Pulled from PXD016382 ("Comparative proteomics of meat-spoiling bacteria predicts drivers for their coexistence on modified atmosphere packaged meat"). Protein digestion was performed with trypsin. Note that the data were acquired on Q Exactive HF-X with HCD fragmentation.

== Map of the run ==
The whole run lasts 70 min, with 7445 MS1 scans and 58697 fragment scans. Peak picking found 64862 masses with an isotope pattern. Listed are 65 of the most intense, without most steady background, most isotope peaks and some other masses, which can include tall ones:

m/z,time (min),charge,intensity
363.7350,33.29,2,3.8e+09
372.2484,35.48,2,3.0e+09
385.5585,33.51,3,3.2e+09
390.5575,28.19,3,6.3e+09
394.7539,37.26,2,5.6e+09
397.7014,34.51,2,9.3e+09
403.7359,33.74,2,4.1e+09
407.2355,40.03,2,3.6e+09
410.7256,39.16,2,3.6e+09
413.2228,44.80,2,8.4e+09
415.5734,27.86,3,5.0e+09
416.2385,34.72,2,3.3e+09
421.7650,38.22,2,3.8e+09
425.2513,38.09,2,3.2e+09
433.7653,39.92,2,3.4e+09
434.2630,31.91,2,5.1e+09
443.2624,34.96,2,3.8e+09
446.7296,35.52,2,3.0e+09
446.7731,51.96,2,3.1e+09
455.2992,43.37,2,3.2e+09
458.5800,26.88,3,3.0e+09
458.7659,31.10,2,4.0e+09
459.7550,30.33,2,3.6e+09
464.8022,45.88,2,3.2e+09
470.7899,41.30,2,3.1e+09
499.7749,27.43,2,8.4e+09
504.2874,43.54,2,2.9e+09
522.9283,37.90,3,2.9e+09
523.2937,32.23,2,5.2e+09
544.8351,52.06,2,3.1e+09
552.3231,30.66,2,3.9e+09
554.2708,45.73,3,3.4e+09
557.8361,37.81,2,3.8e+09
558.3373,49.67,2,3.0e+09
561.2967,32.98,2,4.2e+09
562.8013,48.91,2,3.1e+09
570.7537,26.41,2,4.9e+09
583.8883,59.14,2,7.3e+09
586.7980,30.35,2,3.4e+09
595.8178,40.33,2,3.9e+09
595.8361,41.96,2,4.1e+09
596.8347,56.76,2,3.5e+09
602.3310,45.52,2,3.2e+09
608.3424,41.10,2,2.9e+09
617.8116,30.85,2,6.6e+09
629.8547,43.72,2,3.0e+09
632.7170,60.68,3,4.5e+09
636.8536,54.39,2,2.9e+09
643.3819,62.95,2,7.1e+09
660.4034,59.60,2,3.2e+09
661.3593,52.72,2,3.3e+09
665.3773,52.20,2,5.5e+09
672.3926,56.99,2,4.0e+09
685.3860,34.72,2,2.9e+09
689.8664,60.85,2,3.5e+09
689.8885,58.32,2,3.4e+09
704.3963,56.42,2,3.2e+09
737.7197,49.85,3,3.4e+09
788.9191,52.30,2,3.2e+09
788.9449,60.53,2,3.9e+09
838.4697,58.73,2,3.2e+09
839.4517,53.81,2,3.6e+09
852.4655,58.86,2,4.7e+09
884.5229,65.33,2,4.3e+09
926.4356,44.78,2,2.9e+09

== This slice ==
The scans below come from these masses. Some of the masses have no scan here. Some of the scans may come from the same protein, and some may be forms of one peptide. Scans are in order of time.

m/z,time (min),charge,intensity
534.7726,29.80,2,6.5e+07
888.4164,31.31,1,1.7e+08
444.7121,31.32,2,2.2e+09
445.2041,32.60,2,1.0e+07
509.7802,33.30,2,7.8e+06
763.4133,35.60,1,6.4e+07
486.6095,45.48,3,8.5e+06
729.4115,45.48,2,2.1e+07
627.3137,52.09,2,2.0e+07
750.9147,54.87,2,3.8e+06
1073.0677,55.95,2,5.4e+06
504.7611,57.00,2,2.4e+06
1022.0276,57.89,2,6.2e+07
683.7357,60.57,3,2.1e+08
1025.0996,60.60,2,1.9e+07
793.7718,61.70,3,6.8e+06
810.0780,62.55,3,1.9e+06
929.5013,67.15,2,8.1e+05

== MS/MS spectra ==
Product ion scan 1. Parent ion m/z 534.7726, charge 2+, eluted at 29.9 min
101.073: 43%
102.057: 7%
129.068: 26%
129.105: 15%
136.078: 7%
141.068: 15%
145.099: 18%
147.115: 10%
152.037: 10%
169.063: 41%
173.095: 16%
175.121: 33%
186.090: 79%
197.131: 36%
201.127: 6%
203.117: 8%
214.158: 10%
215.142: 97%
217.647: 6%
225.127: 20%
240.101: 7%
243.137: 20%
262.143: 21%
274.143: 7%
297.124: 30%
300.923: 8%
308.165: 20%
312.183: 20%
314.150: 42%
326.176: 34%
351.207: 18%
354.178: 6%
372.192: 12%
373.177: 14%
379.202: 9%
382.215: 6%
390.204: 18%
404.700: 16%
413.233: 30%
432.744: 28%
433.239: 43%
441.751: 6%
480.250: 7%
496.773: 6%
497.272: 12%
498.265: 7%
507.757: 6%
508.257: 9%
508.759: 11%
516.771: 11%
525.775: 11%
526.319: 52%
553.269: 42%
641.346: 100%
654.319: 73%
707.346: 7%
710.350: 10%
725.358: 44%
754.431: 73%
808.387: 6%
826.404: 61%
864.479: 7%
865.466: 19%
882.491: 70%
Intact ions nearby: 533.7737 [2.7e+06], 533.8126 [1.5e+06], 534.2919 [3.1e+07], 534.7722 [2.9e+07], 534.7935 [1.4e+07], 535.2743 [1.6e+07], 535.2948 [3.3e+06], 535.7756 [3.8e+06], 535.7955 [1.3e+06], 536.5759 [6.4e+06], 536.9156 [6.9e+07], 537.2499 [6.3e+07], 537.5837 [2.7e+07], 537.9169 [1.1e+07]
Best candidate: ELTATYQDK
ID confidence: confident, 99%
Competing matches: n/a
Peak identities: 147.115 (y1+), 262.143 (y2+), 390.204 (y3+), 553.269 (y4+), 654.319 (y5+), 725.358 (y6+), 826.404 (y7+), 243.137 (b2+), 129.105 (y1-H2O+), 372.192 (y3-H2O+), 373.177 (y3-NH3+), 707.346 (y6-H2O+), 354.178 (y6-H2O++), 808.387 (y7-H2O+), 404.700 (y7-H2O++), 225.127 (b2-H2O+), 326.176 (b3-H2O+), 498.265 (b5-H2O+), 102.057 (a1+), 215.142 (a2+), 274.143 (int TAT), 101.073 (immonium Q), 136.078 (immonium Y)
Probably co-isolated: GQQIDLTHR/2 at m/z 534.29, with 175.121 (y1+), 186.090 (b2+), 312.183 (y2+), 314.150 (b3+), 413.233 (y3+), 526.319 (y4+), 641.346 (y5+), 754.431 (y6+), 882.491 (y7+)

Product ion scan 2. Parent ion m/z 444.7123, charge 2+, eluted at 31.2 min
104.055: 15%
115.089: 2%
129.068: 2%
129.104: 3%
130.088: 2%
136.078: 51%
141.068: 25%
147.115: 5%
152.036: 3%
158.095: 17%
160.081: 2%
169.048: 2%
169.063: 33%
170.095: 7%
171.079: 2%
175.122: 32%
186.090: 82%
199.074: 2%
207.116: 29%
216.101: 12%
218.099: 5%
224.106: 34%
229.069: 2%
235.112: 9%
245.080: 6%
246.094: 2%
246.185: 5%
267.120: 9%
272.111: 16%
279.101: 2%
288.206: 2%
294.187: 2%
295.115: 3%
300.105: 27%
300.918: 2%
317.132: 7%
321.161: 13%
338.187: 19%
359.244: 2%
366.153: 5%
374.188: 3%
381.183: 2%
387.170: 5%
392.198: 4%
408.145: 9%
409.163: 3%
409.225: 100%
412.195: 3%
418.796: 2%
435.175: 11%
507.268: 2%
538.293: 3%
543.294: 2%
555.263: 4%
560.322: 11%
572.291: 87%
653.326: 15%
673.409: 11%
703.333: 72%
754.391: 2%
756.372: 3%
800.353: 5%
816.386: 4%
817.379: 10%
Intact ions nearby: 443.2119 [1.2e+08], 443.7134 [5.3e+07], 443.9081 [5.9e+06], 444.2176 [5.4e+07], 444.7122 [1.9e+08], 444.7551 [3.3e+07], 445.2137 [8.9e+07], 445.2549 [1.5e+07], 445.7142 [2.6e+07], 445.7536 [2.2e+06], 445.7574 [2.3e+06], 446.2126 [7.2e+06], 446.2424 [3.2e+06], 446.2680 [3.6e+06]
Best candidate: ANMYAYR
ID confidence: confident, 99%
Competing matches: n/a
Peak identities: 175.122 (y1+), 338.187 (y2+), 409.225 (y3+), 572.291 (y4+), 703.333 (y5+), 817.379 (y6+), 186.090 (b2+), 317.132 (b3+), 321.161 (y2-NH3+), 392.198 (y3-NH3+), 555.263 (y4-NH3+), 800.353 (y6-NH3+), 169.063 (b2-NH3+), 300.105 (b3-NH3+), 158.095 (a2+), 207.116 (int YA-CO), 218.099 (int NM-CO), 235.112 (int YA), 246.094 (int NM), 267.120 (int MY-CO), 295.115 (int MY), 366.153 (int MYA), 409.163 (int NMY), 104.055 (immonium M), 136.078 (immonium Y)

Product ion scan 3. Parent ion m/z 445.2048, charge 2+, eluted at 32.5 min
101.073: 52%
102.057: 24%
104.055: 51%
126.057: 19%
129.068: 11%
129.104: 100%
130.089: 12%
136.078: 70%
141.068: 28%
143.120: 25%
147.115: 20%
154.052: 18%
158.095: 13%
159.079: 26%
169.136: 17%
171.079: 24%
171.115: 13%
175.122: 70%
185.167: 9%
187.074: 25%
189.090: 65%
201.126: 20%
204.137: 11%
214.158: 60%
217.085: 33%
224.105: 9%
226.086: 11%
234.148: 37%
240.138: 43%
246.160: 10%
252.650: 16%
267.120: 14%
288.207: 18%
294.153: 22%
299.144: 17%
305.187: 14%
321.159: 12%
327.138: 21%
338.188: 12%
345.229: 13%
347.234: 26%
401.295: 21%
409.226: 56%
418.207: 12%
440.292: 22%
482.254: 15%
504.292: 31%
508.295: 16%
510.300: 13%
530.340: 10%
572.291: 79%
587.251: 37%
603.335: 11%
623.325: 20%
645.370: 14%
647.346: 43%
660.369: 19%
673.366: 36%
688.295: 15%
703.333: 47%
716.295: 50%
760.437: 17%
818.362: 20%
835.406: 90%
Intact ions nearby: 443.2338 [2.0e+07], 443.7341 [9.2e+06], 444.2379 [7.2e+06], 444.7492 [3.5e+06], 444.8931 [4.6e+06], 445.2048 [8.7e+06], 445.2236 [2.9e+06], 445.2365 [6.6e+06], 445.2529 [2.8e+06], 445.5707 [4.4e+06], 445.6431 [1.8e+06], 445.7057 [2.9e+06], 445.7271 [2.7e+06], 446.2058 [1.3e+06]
Compared with scan 2, the neutral mass is about 0.98 Da heavier. Shared peaks include that scan's y1+, y2+, y3+, y4+ and y5+. Shifted by that mass: scan 2's b2+ to 187.074, y6+ to 818.362.
Best candidate: AN[Deamidated]MYAYR
ID confidence: confident, 99%
Competing matches: n/a
Peak identities: 175.122 (y1+), 338.188 (y2+), 409.226 (y3+), 572.291 (y4+), 703.333 (y5+), 818.362 (y6+), 187.074 (b2+), 158.095 (y1-NH3+), 321.159 (y2-NH3+), 159.079 (a2+), 104.055 (immonium M), 136.078 (immonium Y)

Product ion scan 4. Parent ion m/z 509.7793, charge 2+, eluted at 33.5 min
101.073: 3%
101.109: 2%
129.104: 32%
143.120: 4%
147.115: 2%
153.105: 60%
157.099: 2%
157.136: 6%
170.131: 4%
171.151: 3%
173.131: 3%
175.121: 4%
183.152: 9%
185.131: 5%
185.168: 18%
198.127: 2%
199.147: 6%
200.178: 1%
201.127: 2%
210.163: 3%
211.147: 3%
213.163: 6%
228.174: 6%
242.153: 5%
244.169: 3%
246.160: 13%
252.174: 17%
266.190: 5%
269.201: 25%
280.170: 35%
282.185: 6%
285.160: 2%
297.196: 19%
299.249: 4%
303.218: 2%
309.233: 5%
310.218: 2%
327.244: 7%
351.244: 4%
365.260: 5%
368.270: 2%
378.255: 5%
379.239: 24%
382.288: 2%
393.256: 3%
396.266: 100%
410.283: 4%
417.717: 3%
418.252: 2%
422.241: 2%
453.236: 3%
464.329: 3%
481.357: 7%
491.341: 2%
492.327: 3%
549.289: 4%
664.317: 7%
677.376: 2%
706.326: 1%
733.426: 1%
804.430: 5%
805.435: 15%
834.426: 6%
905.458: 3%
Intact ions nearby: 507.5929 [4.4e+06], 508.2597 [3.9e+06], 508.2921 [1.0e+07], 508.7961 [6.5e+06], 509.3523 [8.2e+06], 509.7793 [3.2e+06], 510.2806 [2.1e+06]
Best candidate: LAGIDMN[Deamidated]RK
ID confidence: fairly confident, 85%
Competing matches: n/a
Peak identities: 147.115 (y1+), 303.218 (y2+), 549.289 (y4+), 664.317 (y5+), 834.426 (y7+), 417.717 (y7++), 905.458 (y8+), 453.236 (y8++), 185.131 (b2+), 242.153 (b3+), 129.104 (y1-H2O+), 157.136 (a2+), 101.109 (immonium K)

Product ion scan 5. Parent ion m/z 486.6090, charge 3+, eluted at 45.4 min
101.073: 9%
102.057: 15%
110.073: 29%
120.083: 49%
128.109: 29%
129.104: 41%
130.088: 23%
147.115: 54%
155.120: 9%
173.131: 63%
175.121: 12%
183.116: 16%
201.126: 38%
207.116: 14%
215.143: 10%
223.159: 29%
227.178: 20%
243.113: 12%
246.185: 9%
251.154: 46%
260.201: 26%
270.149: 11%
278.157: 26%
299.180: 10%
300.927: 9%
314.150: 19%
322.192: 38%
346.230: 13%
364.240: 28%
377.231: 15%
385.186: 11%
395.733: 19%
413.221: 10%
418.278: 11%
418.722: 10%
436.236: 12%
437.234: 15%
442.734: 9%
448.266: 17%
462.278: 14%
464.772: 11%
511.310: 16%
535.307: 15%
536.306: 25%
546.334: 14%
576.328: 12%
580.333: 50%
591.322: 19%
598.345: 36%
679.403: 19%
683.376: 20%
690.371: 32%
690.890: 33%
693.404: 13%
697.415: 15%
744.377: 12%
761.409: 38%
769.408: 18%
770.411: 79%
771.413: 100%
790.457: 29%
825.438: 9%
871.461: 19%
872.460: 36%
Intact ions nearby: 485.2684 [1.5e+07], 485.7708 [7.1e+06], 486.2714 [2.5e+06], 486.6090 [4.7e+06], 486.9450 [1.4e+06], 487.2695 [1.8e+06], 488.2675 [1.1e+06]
Best candidate: HIIFSVANQAVMK
ID confidence: confident, 99%
Competing matches: n/a
Peak identities: 147.115 (y1+), 278.157 (y2+), 377.231 (y3+), 448.266 (y4+), 576.328 (y5+), 690.371 (y6+), 761.409 (y7+), 251.154 (b2+), 364.240 (b3+), 511.310 (b4+), 598.345 (b5+), 697.415 (b6+), 129.104 (y1-H2O+), 130.088 (y1-NH3+), 744.377 (y7-NH3+), 346.230 (b3-H2O+), 580.333 (b5-H2O+), 679.403 (b6-H2O+), 223.159 (a2+), 314.150 (int ANQ), 385.186 (int ANQA), 413.221 (int VANQ), 101.073 (immonium Q), 110.073 (immonium H), 120.083 (immonium F)

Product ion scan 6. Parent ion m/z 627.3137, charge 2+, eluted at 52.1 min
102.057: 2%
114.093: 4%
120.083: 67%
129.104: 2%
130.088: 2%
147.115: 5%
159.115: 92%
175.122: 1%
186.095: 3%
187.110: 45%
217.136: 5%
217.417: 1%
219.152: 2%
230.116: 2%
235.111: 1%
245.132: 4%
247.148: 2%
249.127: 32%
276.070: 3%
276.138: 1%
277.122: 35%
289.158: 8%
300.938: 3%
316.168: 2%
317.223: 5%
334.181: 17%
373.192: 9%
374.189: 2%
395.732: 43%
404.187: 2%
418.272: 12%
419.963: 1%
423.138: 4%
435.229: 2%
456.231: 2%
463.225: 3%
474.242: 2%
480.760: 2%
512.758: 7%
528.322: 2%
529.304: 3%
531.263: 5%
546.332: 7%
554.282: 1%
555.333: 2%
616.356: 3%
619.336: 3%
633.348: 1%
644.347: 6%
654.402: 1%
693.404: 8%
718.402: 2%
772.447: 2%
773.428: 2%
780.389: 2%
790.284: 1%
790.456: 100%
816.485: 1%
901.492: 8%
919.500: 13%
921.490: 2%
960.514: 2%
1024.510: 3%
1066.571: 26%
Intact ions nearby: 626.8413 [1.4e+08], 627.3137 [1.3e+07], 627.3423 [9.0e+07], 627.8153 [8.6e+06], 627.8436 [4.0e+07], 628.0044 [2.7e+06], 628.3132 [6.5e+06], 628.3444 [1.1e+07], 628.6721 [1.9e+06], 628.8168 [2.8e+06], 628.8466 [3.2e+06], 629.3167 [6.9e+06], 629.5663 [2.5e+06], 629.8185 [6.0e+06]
Best candidate: GATPFM[Oxidation]MDLVR
ID confidence: fairly confident, 85%
Competing matches: n/a
Peak identities: 175.122 (y1+), 633.348 (y5+), 780.389 (y6+), 1024.510 (y8+), 512.758 (y8++), 230.116 (b3+), 474.242 (b5+), 960.514 (y8-CH4SO+), 480.760 (y8-CH4SO++), 554.282 (y9-H2O++), 456.231 (b5-H2O+), 120.083 (immonium F)
Probably co-isolated: SVFEPFQTGIK/2 at m/z 626.84, with 147.115 (y1+), 187.110 (b2+), 317.223 (y3+), 334.181 (b3+), 418.272 (y4+), 463.225 (b4+), 546.332 (y5+), 693.404 (y6+), 790.456 (y7+), 919.500 (y8+), 1066.571 (y9+)

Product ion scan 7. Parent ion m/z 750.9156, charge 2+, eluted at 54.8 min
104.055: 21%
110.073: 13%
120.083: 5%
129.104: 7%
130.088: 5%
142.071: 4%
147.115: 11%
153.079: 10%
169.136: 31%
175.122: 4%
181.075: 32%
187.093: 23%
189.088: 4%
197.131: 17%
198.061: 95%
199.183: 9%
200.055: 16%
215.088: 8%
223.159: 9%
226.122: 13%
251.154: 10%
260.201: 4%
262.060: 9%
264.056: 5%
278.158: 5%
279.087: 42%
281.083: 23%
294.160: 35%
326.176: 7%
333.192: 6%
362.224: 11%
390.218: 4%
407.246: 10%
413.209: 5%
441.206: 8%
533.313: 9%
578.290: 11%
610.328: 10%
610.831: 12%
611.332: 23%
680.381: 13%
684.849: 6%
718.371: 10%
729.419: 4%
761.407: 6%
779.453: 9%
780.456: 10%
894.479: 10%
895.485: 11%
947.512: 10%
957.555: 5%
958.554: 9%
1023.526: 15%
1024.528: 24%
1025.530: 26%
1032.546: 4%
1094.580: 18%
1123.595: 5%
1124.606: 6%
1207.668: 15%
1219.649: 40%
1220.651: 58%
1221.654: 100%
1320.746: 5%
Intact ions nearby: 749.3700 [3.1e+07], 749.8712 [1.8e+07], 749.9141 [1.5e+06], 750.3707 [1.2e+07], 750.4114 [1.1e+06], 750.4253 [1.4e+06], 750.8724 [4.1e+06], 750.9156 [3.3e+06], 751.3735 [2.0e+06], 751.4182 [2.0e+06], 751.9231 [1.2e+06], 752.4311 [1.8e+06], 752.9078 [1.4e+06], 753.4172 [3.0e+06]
Against scan 5, the neutral mass is about 43.01 Da heavier. Shared peaks include scan 5's y1+, y2+ and y7+. Moved by the same mass: that scan's b2+ to 294.160, b3+ to 407.246.
Best candidate: [Carbamyl]-HIIFSVANQAVMK
ID confidence: fairly confident, 85%
Competing matches: n/a
Peak identities: 147.115 (y1+), 278.158 (y2+), 761.407 (y7+), 947.512 (y9+), 1094.580 (y10+), 1207.668 (y11+), 1320.746 (y12+), 181.075 (b1+), 294.160 (b2+), 407.246 (b3+), 1124.606 (b10+), 129.104 (y1-H2O+), 130.088 (y1-NH3+), 153.079 (a1+), 104.055 (immonium M), 110.073 (immonium H), 120.083 (immonium F)

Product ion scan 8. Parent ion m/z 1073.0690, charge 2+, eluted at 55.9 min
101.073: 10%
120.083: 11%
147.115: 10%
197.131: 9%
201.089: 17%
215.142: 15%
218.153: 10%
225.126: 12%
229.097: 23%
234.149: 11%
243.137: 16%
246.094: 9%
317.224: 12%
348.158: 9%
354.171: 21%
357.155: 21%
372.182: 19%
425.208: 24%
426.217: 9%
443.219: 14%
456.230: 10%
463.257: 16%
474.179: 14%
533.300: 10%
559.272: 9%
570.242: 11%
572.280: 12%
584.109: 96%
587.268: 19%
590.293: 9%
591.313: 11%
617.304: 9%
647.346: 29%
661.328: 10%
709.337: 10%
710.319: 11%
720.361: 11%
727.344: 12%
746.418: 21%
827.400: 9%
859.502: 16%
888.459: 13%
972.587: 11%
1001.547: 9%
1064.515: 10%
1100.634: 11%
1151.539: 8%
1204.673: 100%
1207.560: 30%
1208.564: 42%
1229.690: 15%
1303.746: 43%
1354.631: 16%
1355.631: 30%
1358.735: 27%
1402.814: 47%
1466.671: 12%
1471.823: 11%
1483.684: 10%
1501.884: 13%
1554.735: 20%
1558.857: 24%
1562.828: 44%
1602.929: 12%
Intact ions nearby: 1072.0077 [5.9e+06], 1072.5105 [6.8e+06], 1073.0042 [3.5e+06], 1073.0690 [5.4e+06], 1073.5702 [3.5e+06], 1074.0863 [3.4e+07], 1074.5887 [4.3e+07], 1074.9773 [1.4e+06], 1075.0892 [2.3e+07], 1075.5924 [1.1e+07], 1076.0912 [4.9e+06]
Best candidate: MNNNLSIEEQLLVNSEVAK
ID confidence: fairly confident, 90%
Competing matches: n/a
Peak identities: 147.115 (y1+), 218.153 (y2+), 317.224 (y3+), 533.300 (y5+), 647.346 (y6+), 746.418 (y7+), 859.502 (y8+), 972.587 (y9+), 1229.690 (y11+), 1358.735 (y12+), 1471.823 (y13+), 1558.857 (y14+), 246.094 (b2+), 474.179 (b4+), 587.268 (b5+), 570.242 (b5-NH3+), 559.272 (a5+), 456.230 (int NNNL), 101.073 (immonium Q)
Probably co-isolated: ELEAFAQFGSDLDEQTQSK/2 at m/z 1072.01, with 234.149 (y2+), 243.137 (b2+), 372.182 (b3+), 443.219 (b4+), 463.257 (y4+), 590.293 (b5+), 661.328 (b6+), 720.361 (y6+), 1207.560 (y11+), 1354.631 (y12+)

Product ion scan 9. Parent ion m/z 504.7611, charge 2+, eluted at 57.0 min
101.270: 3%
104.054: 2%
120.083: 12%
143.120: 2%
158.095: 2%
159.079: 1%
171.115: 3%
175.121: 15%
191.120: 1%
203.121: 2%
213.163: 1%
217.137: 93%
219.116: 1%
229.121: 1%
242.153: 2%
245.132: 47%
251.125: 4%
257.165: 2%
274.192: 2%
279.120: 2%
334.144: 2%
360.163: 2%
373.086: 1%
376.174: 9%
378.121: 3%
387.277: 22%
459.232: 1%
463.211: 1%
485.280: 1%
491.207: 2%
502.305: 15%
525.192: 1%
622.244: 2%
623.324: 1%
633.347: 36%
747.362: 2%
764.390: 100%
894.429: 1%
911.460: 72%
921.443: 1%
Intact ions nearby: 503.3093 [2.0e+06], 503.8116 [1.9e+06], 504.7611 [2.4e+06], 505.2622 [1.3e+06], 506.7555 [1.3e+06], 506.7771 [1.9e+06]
Best candidate: PFMMDLVR
ID confidence: confident, 99%
Competing matches: n/a
Peak identities: 175.121 (y1+), 274.192 (y2+), 387.277 (y3+), 502.305 (y4+), 633.347 (y5+), 764.390 (y6+), 911.460 (y7+), 245.132 (b2+), 376.174 (b3+), 622.244 (b5+), 158.095 (y1-NH3+), 257.165 (y2-NH3+), 485.280 (y4-NH3+), 747.362 (y6-NH3+), 894.429 (y7-NH3+), 217.137 (a2+), 213.163 (int LV), 229.121 (int DL), 251.125 (int FM-CO), 279.120 (int FM), 360.163 (int MDL), 378.121 (int MMD), 459.232 (int MDLV), 491.207 (int MMDL), 525.192 (int FMMD), 104.054 (immonium M), 120.083 (immonium F)

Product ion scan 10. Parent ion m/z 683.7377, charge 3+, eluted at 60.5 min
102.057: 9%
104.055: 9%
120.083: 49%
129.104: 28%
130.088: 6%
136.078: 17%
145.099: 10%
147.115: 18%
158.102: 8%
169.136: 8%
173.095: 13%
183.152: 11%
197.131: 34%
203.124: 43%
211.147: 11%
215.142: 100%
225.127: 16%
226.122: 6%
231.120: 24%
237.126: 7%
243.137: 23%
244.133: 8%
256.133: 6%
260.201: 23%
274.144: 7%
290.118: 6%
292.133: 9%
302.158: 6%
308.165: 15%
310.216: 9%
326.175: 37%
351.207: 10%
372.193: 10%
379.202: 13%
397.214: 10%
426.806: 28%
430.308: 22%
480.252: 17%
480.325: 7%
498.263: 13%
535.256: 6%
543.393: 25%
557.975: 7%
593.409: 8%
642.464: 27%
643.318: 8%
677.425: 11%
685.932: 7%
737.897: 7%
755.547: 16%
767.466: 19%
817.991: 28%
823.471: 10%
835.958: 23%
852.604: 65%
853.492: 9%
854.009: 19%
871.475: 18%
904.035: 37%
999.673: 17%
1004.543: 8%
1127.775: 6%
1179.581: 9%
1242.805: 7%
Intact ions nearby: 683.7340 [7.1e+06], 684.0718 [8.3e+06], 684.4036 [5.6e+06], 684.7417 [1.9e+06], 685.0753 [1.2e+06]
Compared with scan 1, this peptide measures about 980.66 Da heavier. The peaks in common include that scan's b2+ and y1+. Moved by the same mass: that scan's y2+ to 1242.805 (y11+ here).
Best candidate: ELTATYQDKFPLVIGILK
ID confidence: confident, 99%
Competing matches: n/a
Peak identities: 147.115 (y1+), 260.201 (y2+), 430.308 (y4+), 543.393 (y5+), 642.464 (y6+), 755.547 (y7+), 852.604 (y8+), 426.806 (y8++), 999.673 (y9+), 1127.775 (y10+), 1242.805 (y11+), 685.932 (y12++), 767.466 (y13++), 817.991 (y14++), 904.035 (y16++), 243.137 (b2+), 129.104 (y1-H2O+), 130.088 (y1-NH3+), 677.425 (y12-NH3++), 225.127 (b2-H2O+), 326.175 (b3-H2O+), 397.214 (b4-H2O+), 498.263 (b5-H2O+), 1179.581 (b10-H2O+), 102.057 (a1+), 215.142 (a2+), 145.099 (int TA-CO), 173.095 (int TA), 183.152 (int PL-CO), 211.147 (int PL), 244.133 (int DK), 256.133 (int TAT-H2O), 274.144 (int TAT), 292.133 (int YQ), 310.216 (int PLV), 372.193 (int QDK), 480.325 (int PLVIG), 535.256 (int YQDK), 593.409 (int PLVIGI), 120.083 (immonium F), 136.078 (immonium Y)

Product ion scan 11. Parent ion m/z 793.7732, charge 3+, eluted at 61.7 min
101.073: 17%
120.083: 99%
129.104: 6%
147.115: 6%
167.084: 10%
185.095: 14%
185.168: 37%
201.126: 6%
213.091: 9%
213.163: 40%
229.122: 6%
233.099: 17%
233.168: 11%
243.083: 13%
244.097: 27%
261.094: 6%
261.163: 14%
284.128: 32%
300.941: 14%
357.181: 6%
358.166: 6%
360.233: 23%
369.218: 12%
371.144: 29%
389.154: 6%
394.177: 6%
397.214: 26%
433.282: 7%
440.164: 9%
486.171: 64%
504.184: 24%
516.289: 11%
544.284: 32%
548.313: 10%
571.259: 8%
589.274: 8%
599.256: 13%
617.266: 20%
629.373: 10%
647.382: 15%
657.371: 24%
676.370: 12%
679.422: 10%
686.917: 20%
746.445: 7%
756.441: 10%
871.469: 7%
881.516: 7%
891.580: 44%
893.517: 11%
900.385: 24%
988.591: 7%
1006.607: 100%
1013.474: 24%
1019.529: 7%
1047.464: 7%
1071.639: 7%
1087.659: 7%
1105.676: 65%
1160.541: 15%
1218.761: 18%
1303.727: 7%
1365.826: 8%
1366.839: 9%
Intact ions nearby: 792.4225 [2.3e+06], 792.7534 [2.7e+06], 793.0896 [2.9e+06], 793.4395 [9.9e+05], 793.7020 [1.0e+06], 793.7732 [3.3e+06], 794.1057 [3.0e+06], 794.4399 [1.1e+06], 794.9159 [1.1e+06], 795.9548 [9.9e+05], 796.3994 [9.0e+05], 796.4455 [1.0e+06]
Best candidate: no confident match

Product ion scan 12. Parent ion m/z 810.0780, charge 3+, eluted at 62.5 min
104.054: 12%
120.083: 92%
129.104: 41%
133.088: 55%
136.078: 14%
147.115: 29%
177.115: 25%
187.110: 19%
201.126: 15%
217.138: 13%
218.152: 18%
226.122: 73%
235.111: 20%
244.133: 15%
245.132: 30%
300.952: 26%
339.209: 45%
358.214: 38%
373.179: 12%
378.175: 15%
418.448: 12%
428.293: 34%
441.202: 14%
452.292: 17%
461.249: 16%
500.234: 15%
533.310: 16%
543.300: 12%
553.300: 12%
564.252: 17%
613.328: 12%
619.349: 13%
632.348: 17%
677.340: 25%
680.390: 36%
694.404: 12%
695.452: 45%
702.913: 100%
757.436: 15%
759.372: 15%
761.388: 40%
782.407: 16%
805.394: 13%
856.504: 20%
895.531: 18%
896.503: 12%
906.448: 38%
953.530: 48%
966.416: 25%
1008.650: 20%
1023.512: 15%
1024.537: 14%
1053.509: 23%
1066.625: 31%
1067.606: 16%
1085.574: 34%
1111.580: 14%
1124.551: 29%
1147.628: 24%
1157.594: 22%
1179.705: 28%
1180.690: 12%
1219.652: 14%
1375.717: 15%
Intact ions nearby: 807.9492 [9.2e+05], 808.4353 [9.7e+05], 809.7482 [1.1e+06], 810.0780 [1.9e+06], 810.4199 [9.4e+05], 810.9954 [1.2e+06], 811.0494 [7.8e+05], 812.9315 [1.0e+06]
Best candidate: KMLAELAVNDFAAFTQLC[Carbamidomethyl]DAAK picked at isotope +1
ID confidence: doubtful, 20%
Competing matches: KMLAELAVN[Deamidated]DFAAFTQLC[Carbamidomethyl]DAAK, doubtful, 10%
Peak identities for the leading candidate: 147.115 (y1+), 218.152 (y2+), 564.252 (y5+), 677.340 (y6+), 805.394 (y7+), 906.448 (y8+), 1053.509 (y9+), 1124.551 (y10+), 757.436 (b7+), 856.504 (b8+), 1085.574 (b10+), 543.300 (b10++), 761.388 (b14++), 129.104 (y1-H2O+), 201.126 (y2-NH3+), 953.530 (b9-NH3+), 104.054 (immonium M), 120.083 (immonium F)

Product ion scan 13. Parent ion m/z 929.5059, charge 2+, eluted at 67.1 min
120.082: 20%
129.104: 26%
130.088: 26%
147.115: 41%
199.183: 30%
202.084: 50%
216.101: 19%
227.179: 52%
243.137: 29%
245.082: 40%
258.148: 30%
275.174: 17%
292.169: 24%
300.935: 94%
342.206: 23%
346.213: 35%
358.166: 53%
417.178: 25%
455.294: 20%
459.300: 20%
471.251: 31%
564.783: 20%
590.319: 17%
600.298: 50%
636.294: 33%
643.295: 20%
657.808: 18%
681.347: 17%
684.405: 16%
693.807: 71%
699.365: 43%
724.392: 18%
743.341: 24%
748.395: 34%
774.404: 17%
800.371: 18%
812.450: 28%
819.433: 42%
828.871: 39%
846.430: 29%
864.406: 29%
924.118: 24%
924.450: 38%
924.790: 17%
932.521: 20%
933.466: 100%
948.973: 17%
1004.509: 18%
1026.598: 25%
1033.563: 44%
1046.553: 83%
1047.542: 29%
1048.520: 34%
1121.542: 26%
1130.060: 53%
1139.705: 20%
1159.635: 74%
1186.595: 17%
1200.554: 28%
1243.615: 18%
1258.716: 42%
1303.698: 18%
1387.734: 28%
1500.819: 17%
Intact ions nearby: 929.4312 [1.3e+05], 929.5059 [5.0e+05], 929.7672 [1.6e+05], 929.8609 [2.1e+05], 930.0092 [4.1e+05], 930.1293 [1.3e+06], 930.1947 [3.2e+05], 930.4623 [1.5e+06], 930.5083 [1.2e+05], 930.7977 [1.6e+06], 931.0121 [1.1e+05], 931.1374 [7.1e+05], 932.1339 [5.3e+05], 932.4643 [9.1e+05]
Best candidate: EDILEVLISEEEIAQK
ID confidence: fairly confident, 95%
Competing matches: n/a
Peak identities: 147.115 (y1+), 275.174 (y2+), 346.213 (y3+), 459.300 (y4+), 846.430 (y7+), 933.466 (y8+), 1046.553 (y9+), 1159.635 (y10+), 1258.716 (y11+), 245.082 (b2+), 358.166 (b3+), 471.251 (b4+), 600.298 (b5+), 699.365 (b6+), 812.450 (b7+), 129.104 (y1-H2O+), 130.088 (y1-NH3+), 258.148 (y2-NH3+), 342.206 (int DIL), 455.294 (int ILEV)

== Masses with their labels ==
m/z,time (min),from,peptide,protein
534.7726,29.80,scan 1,ELTATYQDK,hpt
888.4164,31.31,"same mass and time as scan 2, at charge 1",ANMYAYR,rplT
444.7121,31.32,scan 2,ANMYAYR,rplT
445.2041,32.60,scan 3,AN[Deamidated]MYAYR,rplT
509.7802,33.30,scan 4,LAGIDMN[Deamidated]RK,rplT
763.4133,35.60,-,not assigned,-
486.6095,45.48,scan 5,HIIFSVANQAVMK,rplT
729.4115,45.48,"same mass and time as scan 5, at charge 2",HIIFSVANQAVMK,rplT
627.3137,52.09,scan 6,GATPFM[Oxidation]MDLVR,hpt
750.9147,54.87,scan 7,[Carbamyl]-HIIFSVANQAVMK,rplT
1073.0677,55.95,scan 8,MNNNLSIEEQLLVNSEVAK,TM2 domain-containing protein (A0A1D2KJI8)
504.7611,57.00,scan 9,PFMMDLVR,hpt
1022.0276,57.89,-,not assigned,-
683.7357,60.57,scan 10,ELTATYQDKFPLVIGILK,hpt
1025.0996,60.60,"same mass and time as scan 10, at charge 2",ELTATYQDKFPLVIGILK,hpt
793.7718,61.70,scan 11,not assigned,-
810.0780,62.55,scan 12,KMLAELAVNDFAAFTQLC[Carbamidomethyl]DAAK picked at isotope +1 (only a guess),"rplT, if the peptide is right"
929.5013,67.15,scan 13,EDILEVLISEEEIAQK,hpt

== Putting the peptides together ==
- Scans 1, 6, 9, 10 and 13: 5 peptides of Hypoxanthine phosphoribosyltransferase (hpt, A0A1D2L0M0). These scans cover residues 3-18 and 25-53 of its 179 residues.
- Scans 2, 3, 4, 5 and 7: 3 peptides of Large ribosomal subunit protein bL20 (rplT, A0A1D2LY64). These scans cover residues 29-48 and 85-93 of its 119 residues. Scan 12 may belong here too.